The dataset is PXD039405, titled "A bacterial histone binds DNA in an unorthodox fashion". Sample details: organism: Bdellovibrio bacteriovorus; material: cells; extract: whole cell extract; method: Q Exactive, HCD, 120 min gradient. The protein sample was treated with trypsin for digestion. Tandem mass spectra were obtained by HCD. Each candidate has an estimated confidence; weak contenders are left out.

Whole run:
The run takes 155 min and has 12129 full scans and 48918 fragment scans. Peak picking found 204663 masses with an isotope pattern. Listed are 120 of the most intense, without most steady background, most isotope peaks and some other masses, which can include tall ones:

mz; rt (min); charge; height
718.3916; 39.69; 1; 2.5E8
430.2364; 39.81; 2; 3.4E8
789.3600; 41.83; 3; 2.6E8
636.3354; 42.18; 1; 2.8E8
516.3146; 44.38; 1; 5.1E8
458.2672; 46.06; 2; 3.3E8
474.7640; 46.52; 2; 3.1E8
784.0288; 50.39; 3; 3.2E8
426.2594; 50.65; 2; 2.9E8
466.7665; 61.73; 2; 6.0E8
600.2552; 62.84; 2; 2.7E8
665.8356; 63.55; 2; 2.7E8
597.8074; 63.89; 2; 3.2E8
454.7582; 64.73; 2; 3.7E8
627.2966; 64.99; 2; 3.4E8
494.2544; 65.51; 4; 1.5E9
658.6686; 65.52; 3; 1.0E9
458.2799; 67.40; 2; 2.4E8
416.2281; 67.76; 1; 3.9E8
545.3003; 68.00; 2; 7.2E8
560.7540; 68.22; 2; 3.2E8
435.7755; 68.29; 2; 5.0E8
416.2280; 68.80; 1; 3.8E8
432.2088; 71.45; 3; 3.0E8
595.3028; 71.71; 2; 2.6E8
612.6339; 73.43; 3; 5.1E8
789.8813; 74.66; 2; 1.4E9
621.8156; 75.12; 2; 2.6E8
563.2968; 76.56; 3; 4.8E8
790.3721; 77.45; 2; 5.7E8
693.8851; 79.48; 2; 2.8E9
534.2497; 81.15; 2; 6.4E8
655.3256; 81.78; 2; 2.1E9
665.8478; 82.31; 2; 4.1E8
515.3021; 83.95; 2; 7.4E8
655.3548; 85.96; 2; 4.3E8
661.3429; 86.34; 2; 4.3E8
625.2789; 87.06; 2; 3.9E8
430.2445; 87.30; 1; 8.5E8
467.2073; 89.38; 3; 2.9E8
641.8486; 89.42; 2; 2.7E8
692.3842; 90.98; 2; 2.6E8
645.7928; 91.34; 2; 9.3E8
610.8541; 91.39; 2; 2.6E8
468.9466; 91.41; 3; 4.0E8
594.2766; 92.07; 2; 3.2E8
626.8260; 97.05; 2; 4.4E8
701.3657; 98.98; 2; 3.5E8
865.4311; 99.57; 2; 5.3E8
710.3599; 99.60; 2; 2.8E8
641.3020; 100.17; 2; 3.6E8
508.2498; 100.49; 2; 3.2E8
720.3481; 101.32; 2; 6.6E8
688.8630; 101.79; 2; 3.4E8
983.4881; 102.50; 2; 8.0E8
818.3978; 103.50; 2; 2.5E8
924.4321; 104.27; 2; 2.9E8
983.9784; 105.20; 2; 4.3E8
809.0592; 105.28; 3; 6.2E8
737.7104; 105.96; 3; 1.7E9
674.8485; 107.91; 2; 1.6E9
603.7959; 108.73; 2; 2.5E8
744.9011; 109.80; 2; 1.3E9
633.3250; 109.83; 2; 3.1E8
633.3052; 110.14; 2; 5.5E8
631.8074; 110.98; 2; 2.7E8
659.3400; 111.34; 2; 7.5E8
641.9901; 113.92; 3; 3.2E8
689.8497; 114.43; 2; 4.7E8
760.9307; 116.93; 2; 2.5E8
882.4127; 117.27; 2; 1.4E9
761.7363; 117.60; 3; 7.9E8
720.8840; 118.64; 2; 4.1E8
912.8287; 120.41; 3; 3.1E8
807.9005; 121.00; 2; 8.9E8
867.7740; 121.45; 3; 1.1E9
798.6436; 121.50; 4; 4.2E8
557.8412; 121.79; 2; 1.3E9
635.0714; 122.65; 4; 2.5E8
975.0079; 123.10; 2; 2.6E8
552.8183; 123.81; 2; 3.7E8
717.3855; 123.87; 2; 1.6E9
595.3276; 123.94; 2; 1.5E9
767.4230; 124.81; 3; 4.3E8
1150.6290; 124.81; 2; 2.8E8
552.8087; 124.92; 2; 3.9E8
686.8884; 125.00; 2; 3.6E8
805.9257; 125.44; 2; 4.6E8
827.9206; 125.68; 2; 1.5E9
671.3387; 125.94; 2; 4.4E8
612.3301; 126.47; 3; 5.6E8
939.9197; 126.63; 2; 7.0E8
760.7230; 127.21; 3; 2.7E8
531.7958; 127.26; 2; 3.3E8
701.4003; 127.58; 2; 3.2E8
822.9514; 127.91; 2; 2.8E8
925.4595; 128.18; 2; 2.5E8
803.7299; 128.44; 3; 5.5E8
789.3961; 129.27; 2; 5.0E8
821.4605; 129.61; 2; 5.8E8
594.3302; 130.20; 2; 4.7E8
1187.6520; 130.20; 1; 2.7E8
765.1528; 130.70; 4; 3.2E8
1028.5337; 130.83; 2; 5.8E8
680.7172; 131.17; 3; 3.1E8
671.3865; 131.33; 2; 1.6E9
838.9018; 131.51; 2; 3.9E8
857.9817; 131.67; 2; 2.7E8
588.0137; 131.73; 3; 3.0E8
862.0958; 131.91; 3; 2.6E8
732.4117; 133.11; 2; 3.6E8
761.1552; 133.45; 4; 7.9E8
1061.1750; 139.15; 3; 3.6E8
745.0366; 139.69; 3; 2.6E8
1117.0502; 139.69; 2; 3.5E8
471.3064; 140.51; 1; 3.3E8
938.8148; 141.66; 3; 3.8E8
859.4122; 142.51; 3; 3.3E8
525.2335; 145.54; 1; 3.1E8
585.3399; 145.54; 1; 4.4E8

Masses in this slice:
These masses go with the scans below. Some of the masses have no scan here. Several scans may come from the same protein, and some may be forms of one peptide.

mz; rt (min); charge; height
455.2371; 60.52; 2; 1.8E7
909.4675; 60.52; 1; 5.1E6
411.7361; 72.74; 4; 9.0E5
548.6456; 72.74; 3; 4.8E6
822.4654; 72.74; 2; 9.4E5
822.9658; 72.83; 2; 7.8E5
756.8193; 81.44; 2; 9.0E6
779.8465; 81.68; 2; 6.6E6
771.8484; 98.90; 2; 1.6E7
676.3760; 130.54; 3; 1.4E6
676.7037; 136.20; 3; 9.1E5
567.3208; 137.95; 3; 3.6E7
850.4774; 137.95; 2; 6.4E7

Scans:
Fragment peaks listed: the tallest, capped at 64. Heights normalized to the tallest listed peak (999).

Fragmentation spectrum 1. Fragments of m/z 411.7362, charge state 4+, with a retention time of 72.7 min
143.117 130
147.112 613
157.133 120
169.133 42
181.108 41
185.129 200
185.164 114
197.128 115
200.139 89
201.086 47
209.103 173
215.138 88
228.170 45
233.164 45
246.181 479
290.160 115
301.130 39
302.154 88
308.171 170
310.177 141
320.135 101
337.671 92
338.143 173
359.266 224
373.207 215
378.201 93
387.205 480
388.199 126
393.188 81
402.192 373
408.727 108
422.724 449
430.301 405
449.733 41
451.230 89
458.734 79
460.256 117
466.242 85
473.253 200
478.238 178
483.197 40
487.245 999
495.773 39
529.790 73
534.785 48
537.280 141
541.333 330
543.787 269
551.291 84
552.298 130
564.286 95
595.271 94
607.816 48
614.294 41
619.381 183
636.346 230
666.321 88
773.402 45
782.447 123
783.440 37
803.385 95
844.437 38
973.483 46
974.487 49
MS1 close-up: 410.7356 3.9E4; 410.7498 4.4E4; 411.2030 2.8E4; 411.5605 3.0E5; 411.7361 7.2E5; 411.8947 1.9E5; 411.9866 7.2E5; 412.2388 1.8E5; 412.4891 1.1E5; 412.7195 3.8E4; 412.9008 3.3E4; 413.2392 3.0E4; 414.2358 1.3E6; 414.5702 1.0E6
Assignment: GIHTQVHAELQALVK
Chance of being right: 99%
Protein: ATP synthase subunit delta (atpH, Q6MGM4)
Assignments: y1 (147.112) | y2 (246.181) | y3 (359.266) | y4 (430.301) | b3 (308.171) | b5 (537.280) | b6 (636.346) | b7 (773.402) | b7++ (387.205) | b8 (844.437) | b8++ (422.724) | b9 (973.483) | b9++ (487.245) | b10++ (543.787) | b11++ (607.816) | y2-H2O (228.170) | y5-NH3 (541.333) | b3-H2O (290.160) | b7-H2O++ (378.201) | b9-H2O++ (478.238) | b10-H2O++ (534.785) | a2 (143.117) | internal-AL-CO (157.133) | internal-HA-CO (181.108) | internal-AL (185.129) | internal-AE (201.086) | internal-HA (209.103) | internal-HAE-H2O (320.135) | internal-HAE (338.143) | internal-HTQV (466.242) | b9 13C (974.487)
Looks chimeric with: LEAHYPVLYK, charge 3, m/z 411.56; its peaks: y2 (310.177) | b4 (451.230) | b5 (614.294) | y5 (619.381) | y6 (782.447)

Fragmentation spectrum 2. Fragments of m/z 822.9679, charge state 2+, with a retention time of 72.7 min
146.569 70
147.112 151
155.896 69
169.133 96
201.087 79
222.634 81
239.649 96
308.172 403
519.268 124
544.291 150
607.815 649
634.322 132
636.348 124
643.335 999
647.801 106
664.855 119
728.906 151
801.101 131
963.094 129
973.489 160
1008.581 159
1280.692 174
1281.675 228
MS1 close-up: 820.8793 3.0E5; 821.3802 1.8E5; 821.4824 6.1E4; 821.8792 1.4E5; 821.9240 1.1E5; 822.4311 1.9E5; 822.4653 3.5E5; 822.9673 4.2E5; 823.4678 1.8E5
Assignment: GIHTQVHAELQALVK picked at isotope +1
Chance of being right: 90%
Protein: ATP synthase subunit delta (atpH, Q6MGM4)
Assignments: y1 (147.112) | y9 (1008.581) | b3 (308.172) | b6 (636.348) | b9 (973.489) | b11++ (607.815) | b12++ (643.335) | y13-NH3++ (728.906) | b5-H2O (519.268) | b12-H2O++ (634.322) | internal-AE (201.087)

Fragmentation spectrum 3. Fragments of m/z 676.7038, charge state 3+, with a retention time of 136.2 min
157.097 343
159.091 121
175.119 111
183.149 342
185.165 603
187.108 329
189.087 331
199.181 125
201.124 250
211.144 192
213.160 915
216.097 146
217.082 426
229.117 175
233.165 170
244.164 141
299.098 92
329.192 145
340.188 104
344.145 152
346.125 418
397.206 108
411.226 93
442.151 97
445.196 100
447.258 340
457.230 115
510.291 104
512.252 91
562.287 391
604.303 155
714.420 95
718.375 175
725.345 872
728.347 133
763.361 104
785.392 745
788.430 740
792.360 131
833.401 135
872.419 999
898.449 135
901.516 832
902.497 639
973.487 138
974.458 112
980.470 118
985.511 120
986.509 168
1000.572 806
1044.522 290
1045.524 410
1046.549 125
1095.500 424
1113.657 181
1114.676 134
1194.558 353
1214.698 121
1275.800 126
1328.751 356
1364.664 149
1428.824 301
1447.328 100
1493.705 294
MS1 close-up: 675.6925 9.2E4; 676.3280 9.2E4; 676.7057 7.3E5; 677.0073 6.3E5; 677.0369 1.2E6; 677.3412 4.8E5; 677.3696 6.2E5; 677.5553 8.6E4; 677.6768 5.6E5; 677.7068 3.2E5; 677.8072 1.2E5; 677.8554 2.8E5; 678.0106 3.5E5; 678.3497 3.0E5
Assignment: GVSEEVVNTLVLLAEK[+58.0055]NR
Chance of being right: 70%
Also possible: other [30%]
Protein: ATP synthase subunit delta (atpH, Q6MGM4), if the peptide is right
Assignments: y1 (175.119) | y4 (604.303) | y6 (788.430) | y7 (901.516) | y8 (1000.572) | y9 (1113.657) | y10 (1214.698) | y11 (1328.751) | y12++ (714.420) | b2 (157.097) | internal-SEE (346.125) | internal-VSEE (445.196) | internal-EEVV (457.230)

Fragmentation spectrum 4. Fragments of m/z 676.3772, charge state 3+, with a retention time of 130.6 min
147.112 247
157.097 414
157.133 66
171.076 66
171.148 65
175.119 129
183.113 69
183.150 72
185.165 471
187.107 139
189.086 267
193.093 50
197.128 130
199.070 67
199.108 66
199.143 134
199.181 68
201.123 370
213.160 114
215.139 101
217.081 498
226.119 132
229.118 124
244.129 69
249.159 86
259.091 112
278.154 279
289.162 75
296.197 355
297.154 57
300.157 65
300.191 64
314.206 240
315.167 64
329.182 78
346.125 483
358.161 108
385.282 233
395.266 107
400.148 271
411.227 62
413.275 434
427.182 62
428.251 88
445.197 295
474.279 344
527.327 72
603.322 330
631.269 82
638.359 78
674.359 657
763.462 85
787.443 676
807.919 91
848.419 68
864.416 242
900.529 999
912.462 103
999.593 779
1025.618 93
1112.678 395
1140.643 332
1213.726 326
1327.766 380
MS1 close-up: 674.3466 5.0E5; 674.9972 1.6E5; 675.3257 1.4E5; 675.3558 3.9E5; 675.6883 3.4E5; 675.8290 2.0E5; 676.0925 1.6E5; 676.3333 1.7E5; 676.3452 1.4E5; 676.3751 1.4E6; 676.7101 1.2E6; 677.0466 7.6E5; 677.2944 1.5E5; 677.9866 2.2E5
Assignment: GVSEEVVNTLVLLAEK[+57.0215]NR
Chance of being right: 90%
Protein: ATP synthase subunit delta (atpH, Q6MGM4)
Assignments: y1 (175.119) | y2 (289.162) | y3 (474.279) | y4 (603.322) | y5 (674.359) | y6 (787.443) | y7 (900.529) | y8 (999.593) | y9 (1112.678) | y10 (1213.726) | y11 (1327.766) | y13++ (763.462) | b2 (157.097) | b3 (244.129) | b3-H2O (226.119) | internal-VV-CO (171.148) | internal-LV-CO (185.165) | internal-VS (187.107) | internal-SE-CO (189.086) | internal-TL-H2O (197.128) | internal-SE-H2O (199.070) | internal-VV (199.143) | internal-EV-CO (201.123) | internal-LV (213.160) | internal-TL (215.139) | internal-SE (217.081) | internal-EV (229.118) | internal-EE (259.091) | internal-TLV-H2O (296.197) | internal-EK[+57.0215]-H2O (297.154) | internal-TLV (314.206) | internal-EK[+57.0215] (315.167) | internal-NTL (329.182) | internal-SEE (346.125) | internal-EEV (358.161) | internal-VNTL (428.251)

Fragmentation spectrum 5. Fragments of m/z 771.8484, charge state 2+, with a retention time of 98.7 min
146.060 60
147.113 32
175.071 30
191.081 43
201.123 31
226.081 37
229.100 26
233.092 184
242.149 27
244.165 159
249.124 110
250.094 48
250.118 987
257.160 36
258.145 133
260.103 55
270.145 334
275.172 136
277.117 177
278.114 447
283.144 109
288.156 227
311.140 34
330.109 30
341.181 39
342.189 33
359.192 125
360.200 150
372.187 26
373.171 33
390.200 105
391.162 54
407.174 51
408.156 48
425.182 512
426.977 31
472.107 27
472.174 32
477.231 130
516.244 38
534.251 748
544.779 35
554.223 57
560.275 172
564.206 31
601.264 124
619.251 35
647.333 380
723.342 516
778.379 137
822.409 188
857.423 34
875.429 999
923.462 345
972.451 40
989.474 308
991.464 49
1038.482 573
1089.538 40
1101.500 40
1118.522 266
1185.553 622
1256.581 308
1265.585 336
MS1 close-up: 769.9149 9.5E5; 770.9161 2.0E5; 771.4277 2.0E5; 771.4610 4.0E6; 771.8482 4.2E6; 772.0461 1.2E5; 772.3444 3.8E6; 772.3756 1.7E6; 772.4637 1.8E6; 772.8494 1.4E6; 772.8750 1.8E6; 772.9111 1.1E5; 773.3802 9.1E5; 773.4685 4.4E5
Assignment: NYFENPMIGSDQK
Chance of being right: 99%
Protein: ATP synthase subunit delta (atpH, Q6MGM4)
Assignments: y1 (147.113) | y2 (275.172) | y3 (390.200) | y4 (477.231) | y5 (534.251) | y6 (647.333) | y7 (778.379) | y8 (875.429) | y9 (989.474) | y10 (1118.522) | y11 (1265.585) | b2 (278.114) | b3 (425.182) | b4 (554.223) | y2-H2O (257.160) | y2-NH3 (258.145) | y3-H2O (372.187) | y3-NH3 (373.171) | y5-H2O (516.244) | y8-H2O (857.423) | y9-NH3 (972.451) | b2-H2O (260.103) | b3-H2O (407.174) | b3-NH3 (408.156) | a2 (250.118) | internal-PM (229.100) | internal-FE-CO (249.124) | internal-FE (277.117) | internal-YF-CO (283.144) | internal-YF (311.140) | internal-FEN (391.162) | internal-PMIGSD (601.264)
Looks chimeric with: SSLAFDTVYAEGQR, charge 2, m/z 772.37; its peaks: b2 (175.071) | b3 (288.156) | b4 (359.192) | y3 (360.200) | y5 (560.275) | y6 (723.342) | y7 (822.409) | y8 (923.462) | y9 (1038.482) | y10 (1185.553)

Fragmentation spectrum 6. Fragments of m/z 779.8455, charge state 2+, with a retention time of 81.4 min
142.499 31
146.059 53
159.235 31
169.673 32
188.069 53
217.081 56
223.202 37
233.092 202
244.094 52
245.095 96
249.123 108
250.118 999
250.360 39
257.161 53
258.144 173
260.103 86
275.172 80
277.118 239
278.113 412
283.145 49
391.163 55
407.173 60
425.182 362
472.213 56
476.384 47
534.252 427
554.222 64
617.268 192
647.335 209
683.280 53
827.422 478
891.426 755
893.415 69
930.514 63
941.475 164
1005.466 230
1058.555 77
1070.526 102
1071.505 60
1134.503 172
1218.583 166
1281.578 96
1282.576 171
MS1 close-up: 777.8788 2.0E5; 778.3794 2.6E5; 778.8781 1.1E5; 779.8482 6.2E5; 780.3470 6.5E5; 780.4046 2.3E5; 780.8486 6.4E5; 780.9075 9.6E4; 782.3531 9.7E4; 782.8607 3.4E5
Against scan 5, this peptide measures about 15.99 Da heavier. Shared peaks include scan 5's b2, b3, b4, y2, y5 and y6. Moved by the same mass: that scan's y8 to 891.426, y9 to 1005.466, y10 to 1134.503, y11 to 1281.578.
Assignment: NYFENPM[+15.9949]IGSDQK
Chance of being right: 99%
Protein: ATP synthase subunit delta (atpH, Q6MGM4)
Assignments: y2 (275.172) | y5 (534.252) | y6 (647.335) | y8 (891.426) | y9 (1005.466) | y10 (1134.503) | y11 (1281.578) | b2 (278.113) | b3 (425.182) | b4 (554.222) | y2-H2O (257.161) | y2-NH3 (258.144) | y8-CH4SO (827.422) | y9-CH4SO (941.475) | b2-H2O (260.103) | b3-H2O (407.173) | a2 (250.118) | internal-EN (244.094) | internal-PM[+15.9949] (245.095) | internal-FE-CO (249.123) | internal-FE (277.118) | internal-FEN (391.163)

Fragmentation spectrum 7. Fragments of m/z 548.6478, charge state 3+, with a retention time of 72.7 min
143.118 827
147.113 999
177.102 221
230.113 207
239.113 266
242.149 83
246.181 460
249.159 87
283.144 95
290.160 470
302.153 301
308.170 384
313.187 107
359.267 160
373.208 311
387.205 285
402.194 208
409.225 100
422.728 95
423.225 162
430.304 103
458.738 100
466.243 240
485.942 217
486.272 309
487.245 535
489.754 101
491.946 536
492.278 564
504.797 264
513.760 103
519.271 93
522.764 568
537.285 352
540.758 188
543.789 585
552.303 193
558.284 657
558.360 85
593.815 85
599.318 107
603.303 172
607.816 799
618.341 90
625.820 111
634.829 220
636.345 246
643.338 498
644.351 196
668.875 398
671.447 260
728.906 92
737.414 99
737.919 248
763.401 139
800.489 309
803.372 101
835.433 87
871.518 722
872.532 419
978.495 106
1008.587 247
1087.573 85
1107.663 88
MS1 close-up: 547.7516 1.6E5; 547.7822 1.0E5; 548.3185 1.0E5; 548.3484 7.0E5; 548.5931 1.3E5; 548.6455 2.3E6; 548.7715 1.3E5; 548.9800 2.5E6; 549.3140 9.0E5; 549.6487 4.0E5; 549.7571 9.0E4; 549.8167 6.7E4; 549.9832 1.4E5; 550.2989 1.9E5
Same neutral mass as scan 1, at another charge and at about the same time. Recurring here: scan 1's b8++, b9++, b10++, b11++, y1, y2, y3 and y4.
Assignment: GIHTQVHAELQALVK
Chance of being right: 99%
Protein: ATP synthase subunit delta (atpH, Q6MGM4)
Assignments: y1 (147.113) | y2 (246.181) | y3 (359.267) | y4 (430.304) | y5 (558.360) | y6 (671.447) | y7 (800.489) | y8 (871.518) | y9 (1008.587) | y9++ (504.797) | y10 (1107.663) | y12++ (668.875) | y13++ (737.414) | y13+++ (491.946) | b3 (308.170) | b4 (409.225) | b5 (537.285) | b6 (636.345) | b7++ (387.205) | b8++ (422.728) | b9++ (487.245) | b10++ (543.789) | b11++ (607.816) | b12++ (643.338) | y13-NH3++ (728.906) | b3-H2O (290.160) | b5-H2O (519.271) | b6-H2O (618.341) | b12-NH3++ (634.829) | a2 (143.118) | internal-TQ (230.113) | internal-HT (239.113) | internal-LQ (242.149) | internal-LQA (313.187) | internal-HTQV (466.243) | y13+++ 13C (492.278)

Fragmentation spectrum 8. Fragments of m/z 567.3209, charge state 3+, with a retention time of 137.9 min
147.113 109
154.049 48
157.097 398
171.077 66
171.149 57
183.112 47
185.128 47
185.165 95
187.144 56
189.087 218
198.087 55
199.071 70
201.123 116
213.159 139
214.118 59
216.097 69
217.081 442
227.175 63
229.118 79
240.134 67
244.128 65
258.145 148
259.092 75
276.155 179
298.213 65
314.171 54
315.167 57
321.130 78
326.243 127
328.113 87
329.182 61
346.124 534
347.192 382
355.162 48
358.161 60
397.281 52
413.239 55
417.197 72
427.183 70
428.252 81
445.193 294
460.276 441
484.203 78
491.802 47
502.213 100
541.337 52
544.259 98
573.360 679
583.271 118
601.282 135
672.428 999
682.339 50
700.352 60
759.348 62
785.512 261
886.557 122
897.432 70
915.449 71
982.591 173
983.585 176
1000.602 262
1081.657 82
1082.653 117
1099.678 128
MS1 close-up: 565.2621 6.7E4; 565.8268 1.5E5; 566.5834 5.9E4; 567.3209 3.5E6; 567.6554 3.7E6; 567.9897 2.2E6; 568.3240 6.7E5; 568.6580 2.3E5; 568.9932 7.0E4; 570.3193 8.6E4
Relative to scan 4, the neutral mass is about 327.17 Da lighter. Shared peaks include scan 4's b2 and b3. Shifted by that mass: that scan's y3 to 147.113 (y1 here), y4 to 276.155 (y2 here), y5 to 347.192 (y3 here), y6 to 460.276 (y4 here), y7 to 573.360 (y5 here).
Assignment: GVSEEVVNTLVLLAEK
Chance of being right: 99%
Protein: ATP synthase subunit delta (atpH, Q6MGM4)
Assignments: y1 (147.113) | y2 (276.155) | y3 (347.192) | y4 (460.276) | y5 (573.360) | y6 (672.428) | y7 (785.512) | y8 (886.557) | y9 (1000.602) | y10 (1099.678) | b2 (157.097) | b3 (244.128) | b5 (502.213) | b6 (601.282) | b7 (700.352) | b9 (915.449) | y2-H2O (258.145) | y3-H2O (329.182) | y9-H2O (982.591) | y9-NH3 (983.585) | y9-H2O++ (491.802) | y10-H2O (1081.657) | y10-NH3 (1082.653) | y10-H2O++ (541.337) | b4-H2O (355.162) | b5-H2O (484.203) | b6-H2O (583.271) | b7-H2O (682.339) | b9-H2O (897.432) | internal-LA (185.128) | internal-LV-CO (185.165) | internal-SE-CO (189.087) | internal-NT-H2O (198.087) | internal-SE-H2O (199.071) | internal-EV-CO (201.123) | internal-LV (213.159) | internal-VN (214.118) | internal-NT (216.097) | internal-SE (217.081) | internal-LL (227.175) | internal-EV (229.118) | internal-EE (259.092) | internal-LLA (298.213) | internal-LAE (314.171) | internal-VNT (315.167) | internal-LVL (326.243) | internal-SEE-H2O (328.113) | internal-SEE (346.124) | internal-EEV (358.161) | internal-VLLA (397.281) | internal-VNTL (428.252) | internal-VSEE (445.193)

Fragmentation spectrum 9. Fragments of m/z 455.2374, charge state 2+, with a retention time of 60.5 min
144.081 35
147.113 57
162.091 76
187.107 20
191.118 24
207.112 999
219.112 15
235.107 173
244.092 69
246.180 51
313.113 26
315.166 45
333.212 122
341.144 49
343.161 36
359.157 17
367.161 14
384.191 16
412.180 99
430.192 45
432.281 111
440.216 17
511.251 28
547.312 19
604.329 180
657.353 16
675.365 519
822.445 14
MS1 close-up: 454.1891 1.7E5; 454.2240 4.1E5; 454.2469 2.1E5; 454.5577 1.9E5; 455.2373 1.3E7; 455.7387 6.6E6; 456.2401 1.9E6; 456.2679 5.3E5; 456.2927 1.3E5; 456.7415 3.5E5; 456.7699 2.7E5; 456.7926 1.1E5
Assignment: SFAGDVSVK
Chance of being right: 99%
Protein: ATP synthase subunit delta (atpH, Q6MGM4)
Assignments: y1 (147.113) | y2 (246.180) | y3 (333.212) | y4 (432.281) | y5 (547.312) | y6 (604.329) | y7 (675.365) | b2 (235.107) | y7-H2O (657.353) | a2 (207.112) | internal-VS (187.107) | internal-FA-CO (191.118) | internal-FA (219.112) | internal-AGD (244.092) | internal-AGDV (343.161) | internal-GDVS (359.157)

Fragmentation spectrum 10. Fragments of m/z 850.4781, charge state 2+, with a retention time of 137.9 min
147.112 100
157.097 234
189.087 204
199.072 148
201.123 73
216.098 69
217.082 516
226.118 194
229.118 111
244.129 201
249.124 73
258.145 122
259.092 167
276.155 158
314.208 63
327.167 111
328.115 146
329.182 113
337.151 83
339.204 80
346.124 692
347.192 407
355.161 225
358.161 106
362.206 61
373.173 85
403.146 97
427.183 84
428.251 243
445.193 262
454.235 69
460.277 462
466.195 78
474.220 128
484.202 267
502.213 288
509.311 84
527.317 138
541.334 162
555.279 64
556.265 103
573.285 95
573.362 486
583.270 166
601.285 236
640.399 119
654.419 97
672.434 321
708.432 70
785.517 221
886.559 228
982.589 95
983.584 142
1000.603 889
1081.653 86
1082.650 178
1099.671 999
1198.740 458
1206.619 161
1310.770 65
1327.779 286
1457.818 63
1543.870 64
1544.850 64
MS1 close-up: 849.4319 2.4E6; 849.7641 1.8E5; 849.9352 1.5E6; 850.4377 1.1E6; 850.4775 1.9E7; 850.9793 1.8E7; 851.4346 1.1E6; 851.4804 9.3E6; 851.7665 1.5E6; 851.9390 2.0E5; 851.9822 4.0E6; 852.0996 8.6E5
Same neutral mass as scan 8, at another charge and at about the same time. Shared peaks include that scan's y3, y4, y5, y6, y7, y8, y9 and y10.
Assignment: GVSEEVVNTLVLLAEK
Chance of being right: 99%
Protein: ATP synthase subunit delta (atpH, Q6MGM4)
Assignments: y1 (147.112) | y2 (276.155) | y3 (347.192) | y4 (460.277) | y5 (573.362) | y6 (672.434) | y7 (785.517) | y8 (886.559) | y9 (1000.603) | y10 (1099.671) | y11 (1198.740) | y12 (1327.779) | y14 (1543.870) | b2 (157.097) | b3 (244.129) | b4 (373.173) | b5 (502.213) | b6 (601.285) | y2-H2O (258.145) | y3-H2O (329.182) | y6-H2O (654.419) | y9-H2O (982.589) | y9-NH3 (983.584) | y10-H2O (1081.653) | y10-NH3 (1082.650) | y10-H2O++ (541.334) | y12-NH3 (1310.770) | b3-H2O (226.118) | b4-H2O (355.161) | b5-H2O (484.202) | b6-H2O (583.270) | a5 (474.220) | a6 (573.285) | internal-SE-CO (189.087) | internal-SE-H2O (199.072) | internal-EV-CO (201.123) | internal-NT (216.098) | internal-SE (217.082) | internal-EV (229.118) | internal-EE (259.092) | internal-TLV (314.208) | internal-SEE-H2O (328.115) | internal-SEE (346.124) | internal-EEV (358.161) | internal-VNTL (428.251) | internal-VSEE (445.193)

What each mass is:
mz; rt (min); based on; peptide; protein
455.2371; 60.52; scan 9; SFAGDVSVK; atpH
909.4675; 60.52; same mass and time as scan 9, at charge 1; SFAGDVSVK; atpH
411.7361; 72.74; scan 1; GIHTQVHAELQALVK; atpH
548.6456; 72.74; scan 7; GIHTQVHAELQALVK; atpH
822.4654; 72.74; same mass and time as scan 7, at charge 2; GIHTQVHAELQALVK; atpH
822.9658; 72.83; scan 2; GIHTQVHAELQALVK picked at isotope +1; atpH
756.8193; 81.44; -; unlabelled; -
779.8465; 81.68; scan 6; NYFENPM[+15.9949]IGSDQK; atpH
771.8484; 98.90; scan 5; NYFENPMIGSDQK; atpH
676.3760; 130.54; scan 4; GVSEEVVNTLVLLAEK[+57.0215]NR; atpH
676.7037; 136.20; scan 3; GVSEEVVNTLVLLAEK[+58.0055]NR (uncertain); atpH, if the peptide is right
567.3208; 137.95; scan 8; GVSEEVVNTLVLLAEK; atpH
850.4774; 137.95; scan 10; GVSEEVVNTLVLLAEK; atpH

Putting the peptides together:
- Scans 1, 2, 4, 5, 6, 7, 8, 9 and 10: 5 peptides of ATP synthase subunit delta (atpH, Q6MGM4). These scans cover residues 22-58 and 70-87 of its 182 residues. Scan 3 may belong here too.